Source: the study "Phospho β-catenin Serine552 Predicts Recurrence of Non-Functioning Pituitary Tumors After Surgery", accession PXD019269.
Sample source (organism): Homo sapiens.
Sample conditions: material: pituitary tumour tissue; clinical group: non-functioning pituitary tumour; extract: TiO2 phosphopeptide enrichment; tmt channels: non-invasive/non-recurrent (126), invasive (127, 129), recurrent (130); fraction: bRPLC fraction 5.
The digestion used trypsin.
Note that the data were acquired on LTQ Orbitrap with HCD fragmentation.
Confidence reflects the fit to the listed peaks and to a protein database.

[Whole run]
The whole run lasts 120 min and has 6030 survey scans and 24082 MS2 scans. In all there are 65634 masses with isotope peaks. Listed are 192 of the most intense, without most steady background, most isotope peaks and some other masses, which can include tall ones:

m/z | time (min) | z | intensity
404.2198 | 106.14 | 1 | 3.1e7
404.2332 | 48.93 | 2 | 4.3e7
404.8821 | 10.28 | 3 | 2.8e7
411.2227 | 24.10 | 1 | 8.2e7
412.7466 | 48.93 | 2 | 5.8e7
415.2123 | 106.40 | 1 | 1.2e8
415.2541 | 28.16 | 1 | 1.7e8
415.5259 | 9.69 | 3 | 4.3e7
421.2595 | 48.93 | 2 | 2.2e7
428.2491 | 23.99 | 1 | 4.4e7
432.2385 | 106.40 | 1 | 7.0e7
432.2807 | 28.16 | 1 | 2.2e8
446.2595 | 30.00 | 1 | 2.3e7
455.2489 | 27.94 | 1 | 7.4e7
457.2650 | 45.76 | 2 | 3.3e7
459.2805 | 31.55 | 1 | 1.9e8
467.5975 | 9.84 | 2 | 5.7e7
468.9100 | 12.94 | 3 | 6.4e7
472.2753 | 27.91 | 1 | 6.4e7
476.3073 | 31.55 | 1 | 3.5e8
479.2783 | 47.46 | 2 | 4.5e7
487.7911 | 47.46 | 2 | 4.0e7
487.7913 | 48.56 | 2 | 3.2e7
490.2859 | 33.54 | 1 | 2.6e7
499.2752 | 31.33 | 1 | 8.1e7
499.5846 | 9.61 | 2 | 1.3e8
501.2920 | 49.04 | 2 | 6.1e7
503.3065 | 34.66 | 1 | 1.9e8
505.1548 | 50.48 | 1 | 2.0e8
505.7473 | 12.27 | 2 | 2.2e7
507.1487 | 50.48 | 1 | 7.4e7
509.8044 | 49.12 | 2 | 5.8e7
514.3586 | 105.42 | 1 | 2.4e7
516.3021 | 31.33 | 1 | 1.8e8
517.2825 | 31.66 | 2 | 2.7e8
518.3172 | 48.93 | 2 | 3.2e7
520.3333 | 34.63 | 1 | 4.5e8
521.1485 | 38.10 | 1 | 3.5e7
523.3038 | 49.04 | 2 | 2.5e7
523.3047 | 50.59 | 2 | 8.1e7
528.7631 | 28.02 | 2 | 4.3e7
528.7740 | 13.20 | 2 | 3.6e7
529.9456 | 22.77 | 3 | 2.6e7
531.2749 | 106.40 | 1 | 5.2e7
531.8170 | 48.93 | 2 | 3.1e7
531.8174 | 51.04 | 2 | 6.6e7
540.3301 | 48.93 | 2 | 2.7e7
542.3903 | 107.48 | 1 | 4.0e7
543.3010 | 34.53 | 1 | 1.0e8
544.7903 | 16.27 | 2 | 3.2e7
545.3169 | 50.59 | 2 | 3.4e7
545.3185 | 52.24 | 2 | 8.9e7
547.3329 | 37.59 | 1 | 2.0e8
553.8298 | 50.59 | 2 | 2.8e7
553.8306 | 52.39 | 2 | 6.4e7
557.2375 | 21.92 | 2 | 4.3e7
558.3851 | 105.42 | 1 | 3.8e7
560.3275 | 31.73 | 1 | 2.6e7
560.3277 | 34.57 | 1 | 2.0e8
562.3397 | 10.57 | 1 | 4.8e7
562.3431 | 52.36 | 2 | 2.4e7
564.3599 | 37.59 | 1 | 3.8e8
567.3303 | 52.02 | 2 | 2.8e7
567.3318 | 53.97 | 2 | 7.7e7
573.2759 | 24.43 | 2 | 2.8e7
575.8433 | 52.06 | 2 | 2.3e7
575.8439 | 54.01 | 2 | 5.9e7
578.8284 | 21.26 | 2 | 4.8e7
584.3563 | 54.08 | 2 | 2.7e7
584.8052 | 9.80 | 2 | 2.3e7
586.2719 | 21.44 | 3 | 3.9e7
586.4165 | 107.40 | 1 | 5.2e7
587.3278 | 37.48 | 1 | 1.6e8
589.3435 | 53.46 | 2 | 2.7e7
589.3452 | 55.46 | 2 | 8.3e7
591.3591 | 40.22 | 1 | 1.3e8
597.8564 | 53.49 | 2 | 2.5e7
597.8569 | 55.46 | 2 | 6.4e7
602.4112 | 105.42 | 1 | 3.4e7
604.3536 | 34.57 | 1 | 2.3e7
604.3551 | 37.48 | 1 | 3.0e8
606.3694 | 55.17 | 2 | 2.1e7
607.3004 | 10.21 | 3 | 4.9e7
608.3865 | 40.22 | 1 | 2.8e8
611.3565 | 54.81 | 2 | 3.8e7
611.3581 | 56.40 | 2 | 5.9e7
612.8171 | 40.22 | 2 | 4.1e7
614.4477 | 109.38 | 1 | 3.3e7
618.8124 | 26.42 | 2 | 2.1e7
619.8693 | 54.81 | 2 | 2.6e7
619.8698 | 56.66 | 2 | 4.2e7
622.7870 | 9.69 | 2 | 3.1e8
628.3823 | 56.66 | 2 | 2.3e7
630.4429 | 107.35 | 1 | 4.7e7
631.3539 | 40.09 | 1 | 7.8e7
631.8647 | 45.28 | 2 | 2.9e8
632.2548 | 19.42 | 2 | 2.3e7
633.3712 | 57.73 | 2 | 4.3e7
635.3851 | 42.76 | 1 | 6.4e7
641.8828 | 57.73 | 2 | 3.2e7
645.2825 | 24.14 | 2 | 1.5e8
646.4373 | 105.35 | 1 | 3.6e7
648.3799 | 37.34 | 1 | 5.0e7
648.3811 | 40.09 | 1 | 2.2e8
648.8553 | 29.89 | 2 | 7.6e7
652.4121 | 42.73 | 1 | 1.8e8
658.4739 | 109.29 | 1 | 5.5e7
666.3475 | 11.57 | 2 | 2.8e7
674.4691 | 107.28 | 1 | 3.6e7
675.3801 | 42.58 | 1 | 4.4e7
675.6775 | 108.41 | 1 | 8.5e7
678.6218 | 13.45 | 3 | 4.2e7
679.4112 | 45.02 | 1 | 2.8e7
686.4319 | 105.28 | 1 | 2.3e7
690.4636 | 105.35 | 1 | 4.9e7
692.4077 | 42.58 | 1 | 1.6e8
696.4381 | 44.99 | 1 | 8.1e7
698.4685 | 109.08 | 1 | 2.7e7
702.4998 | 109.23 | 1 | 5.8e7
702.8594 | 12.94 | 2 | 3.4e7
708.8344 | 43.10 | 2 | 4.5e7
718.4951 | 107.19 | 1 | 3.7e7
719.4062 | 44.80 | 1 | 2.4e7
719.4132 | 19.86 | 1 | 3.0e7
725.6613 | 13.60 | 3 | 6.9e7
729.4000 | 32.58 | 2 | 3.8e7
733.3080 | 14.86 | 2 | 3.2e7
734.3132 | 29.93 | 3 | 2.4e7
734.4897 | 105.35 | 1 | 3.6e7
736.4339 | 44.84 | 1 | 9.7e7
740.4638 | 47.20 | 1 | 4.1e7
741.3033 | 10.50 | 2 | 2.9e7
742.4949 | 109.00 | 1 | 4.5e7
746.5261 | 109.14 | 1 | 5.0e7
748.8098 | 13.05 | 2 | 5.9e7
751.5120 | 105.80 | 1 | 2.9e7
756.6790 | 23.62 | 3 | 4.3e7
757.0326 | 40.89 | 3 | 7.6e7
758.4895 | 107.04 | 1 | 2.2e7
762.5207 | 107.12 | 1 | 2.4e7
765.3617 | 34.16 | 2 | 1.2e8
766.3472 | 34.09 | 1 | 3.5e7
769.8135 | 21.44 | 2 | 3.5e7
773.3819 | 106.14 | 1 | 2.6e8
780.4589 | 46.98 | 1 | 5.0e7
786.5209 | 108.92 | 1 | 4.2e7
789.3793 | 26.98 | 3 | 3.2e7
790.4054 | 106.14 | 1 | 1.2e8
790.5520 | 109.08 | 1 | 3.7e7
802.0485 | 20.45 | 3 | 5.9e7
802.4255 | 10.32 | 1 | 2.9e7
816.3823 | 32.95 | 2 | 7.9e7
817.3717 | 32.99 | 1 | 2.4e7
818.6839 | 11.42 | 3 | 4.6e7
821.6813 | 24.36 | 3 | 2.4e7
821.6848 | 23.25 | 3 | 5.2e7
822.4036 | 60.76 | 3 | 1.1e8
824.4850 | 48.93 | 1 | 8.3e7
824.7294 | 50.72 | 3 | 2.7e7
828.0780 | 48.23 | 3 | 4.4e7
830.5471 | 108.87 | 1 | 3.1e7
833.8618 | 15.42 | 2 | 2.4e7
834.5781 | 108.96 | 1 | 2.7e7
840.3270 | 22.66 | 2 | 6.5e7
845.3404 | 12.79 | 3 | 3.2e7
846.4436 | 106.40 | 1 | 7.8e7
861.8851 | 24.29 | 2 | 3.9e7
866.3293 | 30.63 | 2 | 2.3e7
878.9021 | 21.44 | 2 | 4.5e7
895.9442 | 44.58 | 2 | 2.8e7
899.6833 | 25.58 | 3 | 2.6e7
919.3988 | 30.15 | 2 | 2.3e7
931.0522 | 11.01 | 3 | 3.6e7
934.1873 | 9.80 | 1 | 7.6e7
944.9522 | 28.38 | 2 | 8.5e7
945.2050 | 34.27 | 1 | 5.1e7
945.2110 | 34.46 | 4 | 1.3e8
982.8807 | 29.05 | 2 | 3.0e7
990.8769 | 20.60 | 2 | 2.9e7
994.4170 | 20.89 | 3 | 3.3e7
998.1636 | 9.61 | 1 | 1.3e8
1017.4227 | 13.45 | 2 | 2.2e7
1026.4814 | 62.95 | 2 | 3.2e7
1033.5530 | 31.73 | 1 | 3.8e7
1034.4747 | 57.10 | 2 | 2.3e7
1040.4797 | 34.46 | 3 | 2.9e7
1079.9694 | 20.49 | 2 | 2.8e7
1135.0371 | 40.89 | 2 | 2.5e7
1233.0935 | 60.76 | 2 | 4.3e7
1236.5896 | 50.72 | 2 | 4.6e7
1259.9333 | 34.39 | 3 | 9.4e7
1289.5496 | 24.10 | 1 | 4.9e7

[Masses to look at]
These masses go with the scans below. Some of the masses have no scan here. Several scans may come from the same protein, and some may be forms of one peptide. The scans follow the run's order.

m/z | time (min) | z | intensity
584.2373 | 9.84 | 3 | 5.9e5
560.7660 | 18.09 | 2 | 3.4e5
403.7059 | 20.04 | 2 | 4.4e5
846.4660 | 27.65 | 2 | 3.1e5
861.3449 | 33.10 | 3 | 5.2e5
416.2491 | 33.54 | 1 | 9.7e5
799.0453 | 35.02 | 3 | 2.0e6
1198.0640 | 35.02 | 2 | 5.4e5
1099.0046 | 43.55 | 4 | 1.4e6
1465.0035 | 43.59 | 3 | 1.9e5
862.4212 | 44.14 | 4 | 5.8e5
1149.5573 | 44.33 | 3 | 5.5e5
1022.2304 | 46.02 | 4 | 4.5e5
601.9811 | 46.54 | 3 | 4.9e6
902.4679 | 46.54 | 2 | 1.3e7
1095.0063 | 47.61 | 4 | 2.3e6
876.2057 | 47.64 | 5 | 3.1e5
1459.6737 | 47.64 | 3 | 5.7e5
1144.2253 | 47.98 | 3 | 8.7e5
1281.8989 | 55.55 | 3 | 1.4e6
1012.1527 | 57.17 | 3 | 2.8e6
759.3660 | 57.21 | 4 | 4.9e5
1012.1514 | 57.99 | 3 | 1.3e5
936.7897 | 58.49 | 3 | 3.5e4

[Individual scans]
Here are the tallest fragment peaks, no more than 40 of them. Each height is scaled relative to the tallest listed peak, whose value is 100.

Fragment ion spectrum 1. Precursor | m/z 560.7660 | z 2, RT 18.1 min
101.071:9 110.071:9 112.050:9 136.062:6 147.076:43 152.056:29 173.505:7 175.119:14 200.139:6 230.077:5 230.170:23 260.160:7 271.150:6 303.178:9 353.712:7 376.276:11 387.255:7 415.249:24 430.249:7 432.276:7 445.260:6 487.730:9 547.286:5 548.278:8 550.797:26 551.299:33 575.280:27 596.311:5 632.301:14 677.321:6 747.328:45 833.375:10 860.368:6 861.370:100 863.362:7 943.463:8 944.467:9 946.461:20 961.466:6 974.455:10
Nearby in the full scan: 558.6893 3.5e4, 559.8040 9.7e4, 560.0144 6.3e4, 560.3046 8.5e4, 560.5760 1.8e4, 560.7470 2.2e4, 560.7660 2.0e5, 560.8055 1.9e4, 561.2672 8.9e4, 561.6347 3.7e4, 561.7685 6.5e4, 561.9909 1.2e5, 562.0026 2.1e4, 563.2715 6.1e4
First choice: [TMT6plex]-GGAC[Carbamidomethyl]GDNIQ
ID confidence: confident, 99%
Competing matches: -
Protein: BCAS3 microtubule associated cell migration factor (BCAS3, Q9H6U6)
Peak labels: {"861.370": "b7", "747.328": "b6", "147.076": "y1", "575.280": "b4", "415.249": "b3", "230.170": "cleaved tag", "946.461": "a8", "632.301": "b5", "833.375": "a7", "974.455": "b8", "101.071": "imm. Q", "260.160": "y2", "387.255": "a3", "230.077": "int(DN)", "547.286": "a4"}

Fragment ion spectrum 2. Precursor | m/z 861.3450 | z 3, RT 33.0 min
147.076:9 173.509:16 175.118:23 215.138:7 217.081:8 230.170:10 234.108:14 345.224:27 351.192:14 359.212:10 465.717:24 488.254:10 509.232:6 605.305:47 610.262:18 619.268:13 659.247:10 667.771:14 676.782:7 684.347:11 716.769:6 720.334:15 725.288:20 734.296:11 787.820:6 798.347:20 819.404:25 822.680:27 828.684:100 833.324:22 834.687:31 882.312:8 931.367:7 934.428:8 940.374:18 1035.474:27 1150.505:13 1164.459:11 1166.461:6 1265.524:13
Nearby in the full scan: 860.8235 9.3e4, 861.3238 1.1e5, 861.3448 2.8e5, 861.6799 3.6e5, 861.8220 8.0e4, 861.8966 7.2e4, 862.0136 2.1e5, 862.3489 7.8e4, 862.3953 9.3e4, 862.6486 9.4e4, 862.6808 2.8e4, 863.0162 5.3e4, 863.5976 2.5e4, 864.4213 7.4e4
First choice: [TMT6plex]-EEGRC[Carbamidomethyl]S[Phospho]SSDDDTDVDMEGLR
ID confidence: fairly confident, 85%
Competing matches: [TMT6plex]-EEGRC[Carbamidomethyl]SS[Phospho]SDDDTDVDMEGLR - doubtful, 10%
Positional isomers that this scan does not fully resolve.
Protein: Pre-B-cell leukemia transcription factor-interacting protein 1 (PBXIP1, Q96AQ6)
Peak labels (top candidate): {"828.684": "parent-H3PO4+++", "605.305": "y5", "345.224": "y3", "1035.474": "y9", "819.404": "y7", "465.717": "b6-H3PO4++", "175.118": "y1", "833.324": "b13-H3PO4++", "725.288": "b11-H3PO4++", "610.262": "b9-H3PO4++", "940.374": "b15-H3PO4++", "720.334": "y6", "667.771": "b10-H3PO4++", "351.192": "b4++", "1265.524": "y11", "1150.505": "y10", "684.347": "b4-NH3", "734.296": "y13++", "659.247": "b9++", "359.212": "b1", "488.254": "b2", "230.170": "cleaved tag", "217.081": "int(DT)", "934.428": "y8", "882.312": "b13++", "509.232": "b7-H3PO4++", "716.769": "b10++"}

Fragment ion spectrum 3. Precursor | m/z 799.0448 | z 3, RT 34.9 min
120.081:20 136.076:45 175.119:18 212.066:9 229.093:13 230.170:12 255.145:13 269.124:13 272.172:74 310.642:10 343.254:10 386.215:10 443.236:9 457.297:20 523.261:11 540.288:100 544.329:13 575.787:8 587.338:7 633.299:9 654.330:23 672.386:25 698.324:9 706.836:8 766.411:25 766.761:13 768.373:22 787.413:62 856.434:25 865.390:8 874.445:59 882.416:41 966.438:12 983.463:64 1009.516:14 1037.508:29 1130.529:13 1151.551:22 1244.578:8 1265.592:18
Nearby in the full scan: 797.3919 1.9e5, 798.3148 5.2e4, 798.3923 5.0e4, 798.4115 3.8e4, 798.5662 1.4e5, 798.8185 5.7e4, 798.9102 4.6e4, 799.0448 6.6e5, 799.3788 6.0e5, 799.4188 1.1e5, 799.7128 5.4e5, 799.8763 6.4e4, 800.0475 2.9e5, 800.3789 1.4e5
First choice: [TMT6plex]-LNSQDSYNNFTNNNPGNPR
ID confidence: confident, 99%
Competing matches: -
Protein: BCAS3 microtubule associated cell migration factor (BCAS3, Q9H6U6)
Peak labels: {"540.288": "y5", "272.172": "y2", "983.463": "y9", "787.413": "b5", "874.445": "b6", "136.076": "imm. Y", "882.416": "y8", "1037.508": "b7", "856.434": "b6-H2O", "672.386": "b4", "654.330": "y6", "1151.551": "b8", "768.373": "y7", "457.297": "b2", "120.081": "imm. F", "1265.592": "b9", "175.119": "y1", "1009.516": "a7", "229.093": "int(NN)", "269.124": "int(NPG)", "255.145": "y2-NH3", "544.329": "b3", "1130.529": "y10", "230.170": "cleaved tag", "966.438": "y9-NH3", "523.261": "y5-NH3", "386.215": "y3", "343.254": "b1", "443.236": "y4", "865.390": "y8-NH3", "1244.578": "y11"}

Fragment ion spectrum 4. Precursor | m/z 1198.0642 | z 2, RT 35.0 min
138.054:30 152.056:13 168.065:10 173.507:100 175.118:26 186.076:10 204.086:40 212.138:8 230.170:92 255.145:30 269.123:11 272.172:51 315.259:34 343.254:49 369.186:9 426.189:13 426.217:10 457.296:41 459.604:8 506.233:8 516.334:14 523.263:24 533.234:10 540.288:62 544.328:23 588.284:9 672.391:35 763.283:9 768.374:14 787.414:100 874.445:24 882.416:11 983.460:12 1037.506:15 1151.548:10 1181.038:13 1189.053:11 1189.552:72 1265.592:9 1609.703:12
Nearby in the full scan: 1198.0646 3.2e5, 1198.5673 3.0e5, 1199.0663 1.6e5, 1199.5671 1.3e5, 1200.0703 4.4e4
Same neutral mass as scan 3, at another charge and at about the same time. Shared peaks include scan 3's b8, b9, y1, y2, y5, y7, y8 and y9.
First choice: [TMT6plex]-LNSQDSYNNFTNNNPGNPR
ID confidence: confident, 99%
Competing matches: -
Protein: BCAS3 microtubule associated cell migration factor (BCAS3, Q9H6U6)
Peak labels: {"787.414": "b5", "230.170": "cleaved tag", "1189.552": "parent-NH3++", "540.288": "y5", "272.172": "y2", "343.254": "b1", "457.296": "b2", "672.391": "b4", "315.259": "a1", "255.145": "y2-NH3", "175.118": "y1", "523.263": "y5-NH3", "874.445": "b6", "544.328": "b3", "1037.506": "b7", "768.374": "y7", "516.334": "a3", "983.460": "y9", "882.416": "y8", "269.123": "int(NPG)", "1189.053": "parent-H2O++", "1151.548": "b8", "1265.592": "b9", "369.186": "y3-NH3"}

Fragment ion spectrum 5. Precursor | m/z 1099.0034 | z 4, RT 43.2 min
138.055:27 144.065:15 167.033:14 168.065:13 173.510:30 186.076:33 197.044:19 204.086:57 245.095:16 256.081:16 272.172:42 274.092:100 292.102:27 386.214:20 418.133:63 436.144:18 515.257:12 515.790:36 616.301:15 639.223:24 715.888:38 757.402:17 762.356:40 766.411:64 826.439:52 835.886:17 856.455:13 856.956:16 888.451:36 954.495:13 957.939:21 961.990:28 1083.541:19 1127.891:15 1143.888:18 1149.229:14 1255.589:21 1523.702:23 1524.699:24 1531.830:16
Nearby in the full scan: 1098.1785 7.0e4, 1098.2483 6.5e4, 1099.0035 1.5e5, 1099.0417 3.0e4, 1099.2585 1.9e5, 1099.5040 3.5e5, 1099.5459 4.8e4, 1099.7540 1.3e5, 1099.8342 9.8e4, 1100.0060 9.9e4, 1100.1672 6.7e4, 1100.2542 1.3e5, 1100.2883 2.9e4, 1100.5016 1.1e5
First choice: [TMT6plex]-AC[Carbamidomethyl]K[TMT6plex]PDLSAETPM[Oxidation]FPGNGDEQPLTENPR plus O-linked sugar of composition HexNAc1Hex1NeuAc2 (+947.323 Da), site not determined
ID confidence: fairly confident, 90%
Competing matches: -
Protein: Pro-opiomelanocortin (POMC, P01189)
Peak labels: {"274.092": "oxonium NeuAc-H2O", "766.411": "b10++", "204.086": "oxonium HexNAc", "826.439": "y7", "272.172": "y2", "762.356": "y14++", "715.888": "b9++", "515.790": "b5++", "888.451": "b12++", "186.076": "oxonium HexNAc-H2O", "961.990": "b13++", "292.102": "oxonium NeuAc", "138.055": "oxonium HexNAc fragment", "1524.699": "y14 isotope", "1523.702": "y14", "957.939": "y17++", "1255.589": "y11", "386.214": "y3", "1083.541": "y9", "757.402": "b10-H2O++", "835.886": "y15++", "245.095": "int(PM[Oxidation])", "616.301": "y5", "144.065": "oxonium HexNAc fragment", "1149.229": "Y0+++", "954.495": "y8", "168.065": "oxonium HexNAc-2H2O", "515.257": "y4"}

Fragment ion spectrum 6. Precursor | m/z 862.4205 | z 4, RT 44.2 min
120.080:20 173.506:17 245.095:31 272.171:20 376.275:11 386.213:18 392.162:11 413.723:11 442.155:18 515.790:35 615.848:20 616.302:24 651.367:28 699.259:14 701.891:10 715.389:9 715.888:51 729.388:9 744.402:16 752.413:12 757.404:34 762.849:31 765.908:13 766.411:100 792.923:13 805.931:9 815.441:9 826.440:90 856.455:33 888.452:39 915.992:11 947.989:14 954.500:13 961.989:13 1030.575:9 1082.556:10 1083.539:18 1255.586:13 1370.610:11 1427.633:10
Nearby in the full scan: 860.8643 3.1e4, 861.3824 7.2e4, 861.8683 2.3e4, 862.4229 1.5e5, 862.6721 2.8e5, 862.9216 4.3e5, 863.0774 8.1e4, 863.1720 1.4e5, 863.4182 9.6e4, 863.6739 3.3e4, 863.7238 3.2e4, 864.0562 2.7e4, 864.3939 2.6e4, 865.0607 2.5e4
First choice: [TMT6plex]-AC[Carbamidomethyl]K[TMT6plex]PDLSAETPM[Oxidation]FPGN[Deamidated]GDEQPLTENPR
ID confidence: leaning, 80%
Competing matches: [TMT6plex]-AC[Carbamidomethyl]K[TMT6plex]PDLSAETP[Oxidation]MFPGN[Deamidated]GDEQPLTENPR - doubtful, 20%
Positional isomers that this scan does not fully resolve.
Protein: Pro-opiomelanocortin (POMC, P01189)
Peak labels (top candidate): {"766.411": "b10++", "826.440": "y7", "715.888": "b9++", "888.452": "b12++", "515.790": "b5++", "757.404": "b10-H2O++", "762.849": "y14++", "245.095": "int(PM[Oxidation])", "651.367": "b8++", "616.302": "y5", "272.171": "y2", "615.848": "b7++", "120.080": "imm. F", "1083.539": "y9", "442.155": "int(PGN[Deamidated]GD)", "386.213": "y3", "961.989": "b13++", "954.500": "y8", "1255.586": "y11", "413.723": "y7++", "392.162": "int(PM[Oxidation]F)", "1370.610": "y12", "1427.633": "y13", "1030.575": "b5", "729.388": "y6", "805.931": "b11-H2O++"}

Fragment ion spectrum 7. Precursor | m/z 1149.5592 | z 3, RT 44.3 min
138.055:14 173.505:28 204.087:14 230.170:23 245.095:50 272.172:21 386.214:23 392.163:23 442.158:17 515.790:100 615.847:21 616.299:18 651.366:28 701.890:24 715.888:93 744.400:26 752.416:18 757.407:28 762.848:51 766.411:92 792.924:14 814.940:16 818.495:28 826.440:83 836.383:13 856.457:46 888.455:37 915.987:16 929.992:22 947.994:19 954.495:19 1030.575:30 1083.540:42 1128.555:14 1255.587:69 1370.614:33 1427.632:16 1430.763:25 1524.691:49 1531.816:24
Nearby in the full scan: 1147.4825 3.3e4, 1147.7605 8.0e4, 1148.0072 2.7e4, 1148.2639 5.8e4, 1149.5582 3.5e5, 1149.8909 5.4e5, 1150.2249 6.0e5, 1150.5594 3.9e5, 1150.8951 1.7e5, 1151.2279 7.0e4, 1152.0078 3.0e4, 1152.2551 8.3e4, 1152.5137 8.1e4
First choice: [TMT6plex]-AC[Carbamidomethyl]K[TMT6plex]PDLSAETPM[Oxidation]FPGN[Deamidated]GDEQPLTENPR
ID confidence: fairly confident, 95%
Competing matches: -
Protein: Pro-opiomelanocortin (POMC, P01189)
Peak labels: {"515.790": "b5++", "715.888": "b9++", "766.411": "b10++", "826.440": "y7", "1255.587": "y11", "762.848": "y14++", "245.095": "int(PM[Oxidation])", "1524.691": "y14", "1083.540": "y9", "888.455": "b12++", "1370.614": "y12", "1030.575": "b5", "757.407": "b10-H2O++", "651.366": "b8++", "818.495": "b3", "1430.763": "b9", "1531.816": "b10", "386.214": "y3", "392.163": "int(PM[Oxidation]F)", "230.170": "cleaved tag", "615.847": "b7++", "272.172": "y2", "954.495": "y8", "616.299": "y5", "442.158": "int(PGN[Deamidated]GD)", "1427.632": "y13", "814.940": "b11++", "836.383": "y15++"}

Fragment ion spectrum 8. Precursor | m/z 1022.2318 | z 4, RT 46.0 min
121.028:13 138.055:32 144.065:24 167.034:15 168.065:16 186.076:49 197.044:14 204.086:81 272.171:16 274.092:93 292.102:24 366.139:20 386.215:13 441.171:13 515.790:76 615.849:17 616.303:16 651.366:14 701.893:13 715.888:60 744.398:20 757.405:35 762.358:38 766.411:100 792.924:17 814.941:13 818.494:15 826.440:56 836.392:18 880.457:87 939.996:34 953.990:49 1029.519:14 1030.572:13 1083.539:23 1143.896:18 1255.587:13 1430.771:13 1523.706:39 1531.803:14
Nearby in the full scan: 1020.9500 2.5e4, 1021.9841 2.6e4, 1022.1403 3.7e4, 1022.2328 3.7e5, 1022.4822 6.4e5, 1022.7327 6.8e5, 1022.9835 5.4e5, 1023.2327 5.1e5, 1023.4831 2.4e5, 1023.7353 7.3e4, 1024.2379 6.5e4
First choice: [TMT6plex]-AC[Carbamidomethyl]K[TMT6plex]PDLSAETPMFPGNGDEQPLTENPR + O-linked sugar of composition HexNAc1Hex1NeuAc1 (+656.228 Da) (site open)
ID confidence: fairly confident, 90%
Competing matches: -
Protein: Pro-opiomelanocortin (POMC, P01189)
Peak labels: {"766.411": "b10++", "274.092": "oxonium NeuAc-H2O", "880.457": "b12++", "204.086": "oxonium HexNAc", "515.790": "b5++", "715.888": "b9++", "826.440": "y7", "953.990": "b13++", "186.076": "oxonium HexNAc-H2O", "1523.706": "y14", "762.358": "y14++", "757.405": "b10-H2O++", "138.055": "oxonium HexNAc fragment", "292.102": "oxonium NeuAc", "144.065": "oxonium HexNAc fragment", "1083.539": "y9", "366.139": "oxonium HexHexNAc", "1143.896": "Y0+++", "615.849": "b7++", "168.065": "oxonium HexNAc-2H2O", "616.303": "y5", "272.171": "y2", "818.494": "b3", "651.366": "b8++", "1531.803": "b10", "1430.771": "b9", "814.941": "b11++", "386.215": "y3", "1255.587": "y11", "441.171": "int(PGNGD)", "1030.572": "b5"}

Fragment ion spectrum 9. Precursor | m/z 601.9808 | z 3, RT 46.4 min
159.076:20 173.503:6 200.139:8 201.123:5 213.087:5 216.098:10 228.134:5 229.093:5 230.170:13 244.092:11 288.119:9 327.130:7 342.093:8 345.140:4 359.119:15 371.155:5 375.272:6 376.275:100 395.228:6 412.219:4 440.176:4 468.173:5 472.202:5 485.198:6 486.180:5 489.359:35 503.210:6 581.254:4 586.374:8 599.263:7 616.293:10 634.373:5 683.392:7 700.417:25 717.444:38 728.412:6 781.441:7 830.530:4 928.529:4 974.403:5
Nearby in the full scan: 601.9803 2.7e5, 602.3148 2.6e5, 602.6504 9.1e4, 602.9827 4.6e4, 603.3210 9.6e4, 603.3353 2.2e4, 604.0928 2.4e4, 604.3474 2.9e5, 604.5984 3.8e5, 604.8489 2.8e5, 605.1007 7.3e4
First choice: SAETNIDQDINNLK[TMT6plex]
ID confidence: confident, 99%
Competing matches: -
Protein: Dystonin (DST, Q03001)
Peak labels: {"376.275": "y1", "717.444": "y4", "489.359": "y2", "700.417": "y4-NH3", "159.076": "b2", "359.119": "int(DQD)", "230.170": "cleaved tag", "244.092": "int(DQ)", "216.098": "int(TN)", "616.293": "b6", "288.119": "b3", "586.374": "y3-NH3", "200.139": "int(NI-CO)", "327.130": "int(ETN-H2O)", "599.263": "b6-NH3", "485.198": "b5-H2O", "503.210": "b5", "486.180": "b5-NH3", "228.134": "int(NI)", "229.093": "int(NN)", "974.403": "b9", "371.155": "b4-H2O", "472.202": "int(IDQD)", "928.529": "y6-NH3", "345.140": "int(ETN)", "830.530": "y5"}

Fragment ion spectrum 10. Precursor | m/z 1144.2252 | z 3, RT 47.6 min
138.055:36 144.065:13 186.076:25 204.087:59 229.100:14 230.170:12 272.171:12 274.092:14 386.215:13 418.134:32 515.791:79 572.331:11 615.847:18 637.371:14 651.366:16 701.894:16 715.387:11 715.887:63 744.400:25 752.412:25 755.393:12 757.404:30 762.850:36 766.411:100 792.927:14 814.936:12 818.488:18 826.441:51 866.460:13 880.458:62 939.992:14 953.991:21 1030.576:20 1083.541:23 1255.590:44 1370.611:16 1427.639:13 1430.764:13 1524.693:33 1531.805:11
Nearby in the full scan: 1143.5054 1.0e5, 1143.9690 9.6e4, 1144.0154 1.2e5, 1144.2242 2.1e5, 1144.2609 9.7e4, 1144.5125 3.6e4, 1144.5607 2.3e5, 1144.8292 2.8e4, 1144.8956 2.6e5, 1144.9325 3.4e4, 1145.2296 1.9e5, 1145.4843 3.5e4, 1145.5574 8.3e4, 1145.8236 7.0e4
Against scan 7, the neutral mass is about 16.00 Da lighter. Recurring here: scan 7's y3, y7, y9, y11, y12, y13, y14 and y14++. Shifted by that mass, divided by the ion's charge: that scan's b12++ to 880.458.
First choice: [TMT6plex]-AC[Carbamidomethyl]K[TMT6plex]PDLSAETPMFPGN[Deamidated]GDEQPLTENPR
ID confidence: confident, 99%
Competing matches: -
Protein: Pro-opiomelanocortin (POMC, P01189)
Peak labels: {"766.411": "b10++", "515.791": "b5++", "715.887": "b9++", "880.458": "b12++", "826.441": "y7", "1255.590": "y11", "762.850": "y14++", "1524.693": "y14", "757.404": "b10-H2O++", "1083.541": "y9", "953.991": "b13++", "1030.576": "b5", "818.488": "b3", "615.847": "b7++", "651.366": "b8++", "1370.611": "y12", "229.100": "int(PM)", "1430.764": "b9", "1427.639": "y13", "386.215": "y3", "814.936": "b11++", "272.171": "y2", "230.170": "cleaved tag", "1531.805": "b10", "572.331": "b6++"}

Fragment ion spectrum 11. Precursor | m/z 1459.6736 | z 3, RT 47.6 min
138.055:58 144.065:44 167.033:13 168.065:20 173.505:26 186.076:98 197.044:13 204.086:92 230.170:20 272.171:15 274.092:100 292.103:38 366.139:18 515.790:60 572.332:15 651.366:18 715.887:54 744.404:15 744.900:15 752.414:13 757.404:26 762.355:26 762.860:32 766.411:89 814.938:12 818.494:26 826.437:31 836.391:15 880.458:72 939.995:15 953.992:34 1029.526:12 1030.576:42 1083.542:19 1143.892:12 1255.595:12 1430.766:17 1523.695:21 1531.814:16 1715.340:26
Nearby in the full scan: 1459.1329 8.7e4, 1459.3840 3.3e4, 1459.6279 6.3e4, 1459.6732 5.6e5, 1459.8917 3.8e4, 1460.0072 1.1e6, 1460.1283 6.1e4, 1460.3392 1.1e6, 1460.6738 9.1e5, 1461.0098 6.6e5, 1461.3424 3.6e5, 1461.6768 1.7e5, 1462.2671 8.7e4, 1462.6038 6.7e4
First choice: [TMT6plex]-AC[Carbamidomethyl]K[TMT6plex]PDLSAETPMFPGNGDEQPLTENPR with O-linked sugar of composition HexNAc1Hex1NeuAc2 (+947.323 Da); the site is not settled
ID confidence: fairly confident, 90%
Competing matches: -
Protein: Pro-opiomelanocortin (POMC, P01189)
Peak labels: {"274.092": "oxonium NeuAc-H2O", "186.076": "oxonium HexNAc-H2O", "204.086": "oxonium HexNAc", "766.411": "b10++", "880.458": "b12++", "515.790": "b5++", "138.055": "oxonium HexNAc fragment", "715.887": "b9++", "144.065": "oxonium HexNAc fragment", "1030.576": "b5", "292.103": "oxonium NeuAc", "953.992": "b13++", "762.860": "y14++ isotope", "826.437": "y7", "762.355": "y14++", "1715.340": "Y0++", "818.494": "b3", "757.404": "b10-H2O++", "1523.695": "y14", "168.065": "oxonium HexNAc-2H2O", "230.170": "cleaved tag", "1083.542": "y9", "366.139": "oxonium HexHexNAc", "651.366": "b8++", "1430.766": "b9", "1531.814": "b10", "272.171": "y2", "572.332": "b6++", "814.938": "b11++", "1255.595": "y11", "1143.892": "Y0+++"}

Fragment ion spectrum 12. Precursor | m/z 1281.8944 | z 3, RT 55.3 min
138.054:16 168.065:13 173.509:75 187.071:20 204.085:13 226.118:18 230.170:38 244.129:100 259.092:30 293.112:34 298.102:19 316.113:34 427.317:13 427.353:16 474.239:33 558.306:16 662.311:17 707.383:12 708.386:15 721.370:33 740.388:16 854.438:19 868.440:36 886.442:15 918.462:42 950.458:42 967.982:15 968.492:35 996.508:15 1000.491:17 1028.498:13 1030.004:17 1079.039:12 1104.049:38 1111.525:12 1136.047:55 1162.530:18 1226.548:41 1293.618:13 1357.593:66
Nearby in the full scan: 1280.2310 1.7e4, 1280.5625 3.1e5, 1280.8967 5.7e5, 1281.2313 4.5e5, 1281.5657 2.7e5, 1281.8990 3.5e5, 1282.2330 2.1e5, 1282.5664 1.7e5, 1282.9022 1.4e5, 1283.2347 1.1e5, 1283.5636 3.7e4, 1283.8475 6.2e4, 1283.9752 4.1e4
First choice: [TMT6plex]-QAEYFQDDMPESEEC[Carbamidomethyl]ASAPAPVPQSSTPFSSPQ
ID confidence: fairly confident, 90%
Competing matches: -
Protein: DDB1- and CUL4-associated factor 11 (DCAF11, Q8TEB1)
Peak labels: {"244.129": "y2", "1357.593": "b9", "1226.548": "b8", "230.170": "cleaved tag", "868.440": "b5", "721.370": "b4", "1162.530": "y11", "226.118": "y2-H2O", "662.311": "y6", "558.306": "b3", "996.508": "b6", "1111.525": "b7"}

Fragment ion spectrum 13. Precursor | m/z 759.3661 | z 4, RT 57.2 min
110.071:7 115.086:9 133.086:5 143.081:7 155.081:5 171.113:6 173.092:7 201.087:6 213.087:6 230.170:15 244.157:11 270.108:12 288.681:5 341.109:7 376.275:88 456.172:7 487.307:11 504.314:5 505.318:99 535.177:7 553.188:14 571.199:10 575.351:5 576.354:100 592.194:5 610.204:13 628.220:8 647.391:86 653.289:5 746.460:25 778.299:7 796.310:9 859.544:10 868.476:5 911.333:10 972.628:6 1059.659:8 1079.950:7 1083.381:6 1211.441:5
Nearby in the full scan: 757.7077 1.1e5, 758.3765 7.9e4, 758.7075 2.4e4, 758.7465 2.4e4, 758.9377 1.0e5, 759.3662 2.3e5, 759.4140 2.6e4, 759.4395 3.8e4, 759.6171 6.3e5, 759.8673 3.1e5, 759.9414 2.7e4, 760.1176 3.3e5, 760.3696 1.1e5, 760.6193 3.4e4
First choice: EGDGPDGPADDGAGAQADLEHSLLVAAEK[TMT6plex]
ID confidence: confident, 99%
Competing matches: -
Protein: Pro-opiomelanocortin (POMC, P01189)
Peak labels: {"576.354": "y3", "505.318": "y2", "376.275": "y1", "647.391": "y4", "746.460": "y5", "230.170": "cleaved tag", "553.188": "b6-H2O", "610.204": "b7-H2O", "270.108": "int(DGP)", "487.307": "y2-H2O", "244.157": "y2-H2O++", "571.199": "b6", "859.544": "y6", "911.333": "b10", "796.310": "b9", "115.086": "int(AA-CO)", "1059.659": "y8", "628.220": "b7", "341.109": "b4-H2O", "778.299": "b9-H2O", "456.172": "b5", "110.071": "imm. H", "143.081": "int(AA)", "1079.950": "b23-NH3++", "173.092": "int(AE-CO)", "1083.381": "b12", "213.087": "int(PD)", "201.087": "int(AE)", "171.113": "int(VA)", "972.628": "y7", "1211.441": "b14", "288.681": "y3++", "155.081": "int(GP)", "868.476": "y14-NH3++"}

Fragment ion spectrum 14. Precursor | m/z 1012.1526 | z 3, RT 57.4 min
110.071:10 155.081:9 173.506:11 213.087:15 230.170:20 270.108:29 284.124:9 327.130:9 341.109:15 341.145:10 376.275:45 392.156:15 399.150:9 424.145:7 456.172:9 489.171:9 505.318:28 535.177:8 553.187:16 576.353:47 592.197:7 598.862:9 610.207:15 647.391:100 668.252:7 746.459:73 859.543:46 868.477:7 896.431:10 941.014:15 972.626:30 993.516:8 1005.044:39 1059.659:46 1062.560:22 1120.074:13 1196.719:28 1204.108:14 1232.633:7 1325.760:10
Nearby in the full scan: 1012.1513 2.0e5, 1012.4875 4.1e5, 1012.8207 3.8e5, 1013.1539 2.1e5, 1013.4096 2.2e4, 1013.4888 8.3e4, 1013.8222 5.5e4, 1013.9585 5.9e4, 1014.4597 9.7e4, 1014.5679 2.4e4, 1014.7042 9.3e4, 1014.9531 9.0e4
Same neutral mass as scan 13, at another charge and at about the same time. Shared peaks include scan 13's y1, y2, y3, y4, y5, y6, y7 and y8.
First choice: EGDGPDGPADDGAGAQADLEHSLLVAAEK[TMT6plex]
ID confidence: confident, 99%
Competing matches: -
Protein: Pro-opiomelanocortin (POMC, P01189)
Peak labels: {"647.391": "y4", "746.459": "y5", "576.353": "y3", "859.543": "y6", "1059.659": "y8", "376.275": "y1", "1005.044": "y18++", "972.626": "y7", "270.108": "int(DGP)", "505.318": "y2", "1196.719": "y9", "1062.560": "y19++", "230.170": "cleaved tag", "553.187": "b6-H2O", "213.087": "int(PD)", "941.014": "y16++", "341.109": "b4-H2O", "610.207": "b7-H2O", "1204.108": "y22++", "1120.074": "y20++", "110.071": "imm. H", "341.145": "int(DGPA)", "1325.760": "y10", "598.862": "y9++", "284.124": "int(PAD)", "399.150": "int(PADD)", "456.172": "b5", "155.081": "int(GP)", "327.130": "int(GDGP)", "868.477": "y14-NH3++", "1232.633": "y23++"}

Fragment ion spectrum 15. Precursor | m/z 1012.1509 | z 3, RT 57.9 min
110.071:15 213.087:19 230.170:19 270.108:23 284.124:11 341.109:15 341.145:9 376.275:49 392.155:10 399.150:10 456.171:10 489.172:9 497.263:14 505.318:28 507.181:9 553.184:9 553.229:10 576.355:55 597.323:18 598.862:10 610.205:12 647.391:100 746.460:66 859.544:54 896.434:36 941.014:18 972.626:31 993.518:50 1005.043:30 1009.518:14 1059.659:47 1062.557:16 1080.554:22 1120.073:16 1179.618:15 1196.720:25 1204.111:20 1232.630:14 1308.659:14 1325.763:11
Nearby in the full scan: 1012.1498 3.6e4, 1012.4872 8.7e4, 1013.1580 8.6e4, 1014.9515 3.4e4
The same neutral mass as scan 13, in a different charge state. Recurring here: that scan's y1, y2, y3, y4, y5, y6, y7 and y8.
First choice: EGDGPDGPADDGAGAQADLEHSLLVAAEK[TMT6plex]
ID confidence: confident, 99%
Competing matches: -
Protein: Pro-opiomelanocortin (POMC, P01189)
Peak labels: {"647.391": "y4", "746.460": "y5", "576.355": "y3", "859.544": "y6", "376.275": "y1", "1059.659": "y8", "972.626": "y7", "1005.043": "y18++", "505.318": "y2", "1196.720": "y9", "270.108": "int(DGP)", "1204.111": "y22++", "213.087": "int(PD)", "230.170": "cleaved tag", "941.014": "y16++", "1120.073": "y20++", "1062.557": "y19++", "341.109": "b4-H2O", "110.071": "imm. H", "1232.630": "y23++", "610.205": "b7-H2O", "1325.763": "y10", "284.124": "int(PAD)", "598.862": "y9++", "456.171": "b5", "399.150": "int(PADD)", "553.184": "b6-H2O", "341.145": "int(DGPA)"}

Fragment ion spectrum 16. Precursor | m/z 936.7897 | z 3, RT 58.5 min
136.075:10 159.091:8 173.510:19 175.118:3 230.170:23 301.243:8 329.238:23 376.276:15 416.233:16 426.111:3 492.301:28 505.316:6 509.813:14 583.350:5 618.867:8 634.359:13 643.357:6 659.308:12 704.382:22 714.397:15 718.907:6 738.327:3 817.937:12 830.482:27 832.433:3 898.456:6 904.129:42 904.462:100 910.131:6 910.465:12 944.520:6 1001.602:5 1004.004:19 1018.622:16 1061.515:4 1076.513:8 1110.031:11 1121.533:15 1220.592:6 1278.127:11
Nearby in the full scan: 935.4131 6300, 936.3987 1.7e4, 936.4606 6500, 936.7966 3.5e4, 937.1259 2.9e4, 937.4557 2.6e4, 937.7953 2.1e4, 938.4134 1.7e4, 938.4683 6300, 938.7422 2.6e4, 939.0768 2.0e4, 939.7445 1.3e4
First choice: [TMT6plex]-VYPN[Deamidated]GAEDES[Phospho]AEAFPLEFK[TMT6plex]R
ID confidence: fairly confident, 90%
Competing matches: -
Protein: Pro-opiomelanocortin (POMC, P01189)
Peak labels: {"904.462": "parent-H3PO4+++ isotope", "904.129": "parent-H3PO4+++", "492.301": "b2", "230.170": "cleaved tag", "329.238": "b1", "704.382": "b4", "1004.004": "y16-H3PO4++", "1018.622": "y6", "509.813": "y6++", "817.937": "y12-H3PO4++", "136.075": "imm. Y", "618.867": "y8++", "301.243": "a1", "1076.513": "b8", "718.907": "y10++", "583.350": "y7++", "1001.602": "y6-NH3", "1061.515": "y17-H3PO4++", "175.118": "y1", "832.433": "b6"}

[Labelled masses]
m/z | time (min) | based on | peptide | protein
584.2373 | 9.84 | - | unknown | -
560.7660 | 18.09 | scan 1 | [TMT6plex]-GGAC[Carbamidomethyl]GDNIQ | BCAS3
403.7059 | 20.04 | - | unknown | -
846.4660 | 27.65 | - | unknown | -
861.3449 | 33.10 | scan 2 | [TMT6plex]-EEGRC[Carbamidomethyl]S[Phospho]SSDDDTDVDMEGLR (site uncertain) | PBXIP1
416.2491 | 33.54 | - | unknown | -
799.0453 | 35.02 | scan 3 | [TMT6plex]-LNSQDSYNNFTNNNPGNPR | BCAS3
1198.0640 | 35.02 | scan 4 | [TMT6plex]-LNSQDSYNNFTNNNPGNPR | BCAS3
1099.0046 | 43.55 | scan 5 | [TMT6plex]-AC[Carbamidomethyl]K[TMT6plex]PDLSAETPM[Oxidation]FPGNGDEQPLTENPR with O-linked sugar of composition HexNAc1Hex1NeuAc2 (+947.323 Da); the site is not settled | POMC
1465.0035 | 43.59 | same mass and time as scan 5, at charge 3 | [TMT6plex]-AC[Carbamidomethyl]K[TMT6plex]PDLSAETPM[Oxidation]FPGNGDEQPLTENPR with O-linked sugar of composition HexNAc1Hex1NeuAc2 (+947.323 Da) (unlocalised) | POMC
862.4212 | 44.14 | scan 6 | [TMT6plex]-AC[Carbamidomethyl]K[TMT6plex]PDLSAETPM[Oxidation]FPGN[Deamidated]GDEQPLTENPR (site uncertain) | POMC
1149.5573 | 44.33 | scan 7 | [TMT6plex]-AC[Carbamidomethyl]K[TMT6plex]PDLSAETPM[Oxidation]FPGN[Deamidated]GDEQPLTENPR | POMC
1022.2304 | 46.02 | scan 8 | [TMT6plex]-AC[Carbamidomethyl]K[TMT6plex]PDLSAETPMFPGNGDEQPLTENPR plus O-linked sugar of composition HexNAc1Hex1NeuAc1 (+656.228 Da), site not determined | POMC
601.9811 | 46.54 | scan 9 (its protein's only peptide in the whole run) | SAETNIDQDINNLK[TMT6plex] | DST (rests on one peptide)
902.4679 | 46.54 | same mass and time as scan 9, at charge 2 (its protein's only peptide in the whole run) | SAETNIDQDINNLK[TMT6plex] | DST (rests on one peptide)
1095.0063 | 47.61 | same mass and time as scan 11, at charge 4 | [TMT6plex]-AC[Carbamidomethyl]K[TMT6plex]PDLSAETPMFPGNGDEQPLTENPR with O-linked sugar of composition HexNAc1Hex1NeuAc2 (+947.323 Da) (unlocalised) | POMC
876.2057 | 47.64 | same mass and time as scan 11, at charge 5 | [TMT6plex]-AC[Carbamidomethyl]K[TMT6plex]PDLSAETPMFPGNGDEQPLTENPR, carrying O-linked sugar of composition HexNAc1Hex1NeuAc2 (+947.323 Da) at an undetermined site | POMC
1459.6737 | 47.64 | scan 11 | [TMT6plex]-AC[Carbamidomethyl]K[TMT6plex]PDLSAETPMFPGNGDEQPLTENPR and O-linked sugar of composition HexNAc1Hex1NeuAc2 (+947.323 Da), position not fixed by the fragments | POMC
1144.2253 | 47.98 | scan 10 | [TMT6plex]-AC[Carbamidomethyl]K[TMT6plex]PDLSAETPMFPGN[Deamidated]GDEQPLTENPR | POMC
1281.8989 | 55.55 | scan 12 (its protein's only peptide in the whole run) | [TMT6plex]-QAEYFQDDMPESEEC[Carbamidomethyl]ASAPAPVPQSSTPFSSPQ | DCAF11 (rests on one peptide)
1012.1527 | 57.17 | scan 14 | EGDGPDGPADDGAGAQADLEHSLLVAAEK[TMT6plex] | POMC
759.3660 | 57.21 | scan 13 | EGDGPDGPADDGAGAQADLEHSLLVAAEK[TMT6plex] | POMC
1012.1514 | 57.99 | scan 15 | EGDGPDGPADDGAGAQADLEHSLLVAAEK[TMT6plex] | POMC
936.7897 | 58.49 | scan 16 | [TMT6plex]-VYPN[Deamidated]GAEDES[Phospho]AEAFPLEFK[TMT6plex]R | POMC

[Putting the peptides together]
- Scans 1, 3 and 4: 2 peptides of BCAS3 microtubule associated cell migration factor (BCAS3, Q9H6U6). These scans cover residues 255-263 and 498-516 of its 928 residues.
- Scans 5, 6, 7, 8, 10, 11, 13, 14, 15 and 16: 3 peptides of Pro-opiomelanocortin (POMC, P01189). These scans cover residues 49-75, 159-178 and 187-215 of its 267 residues.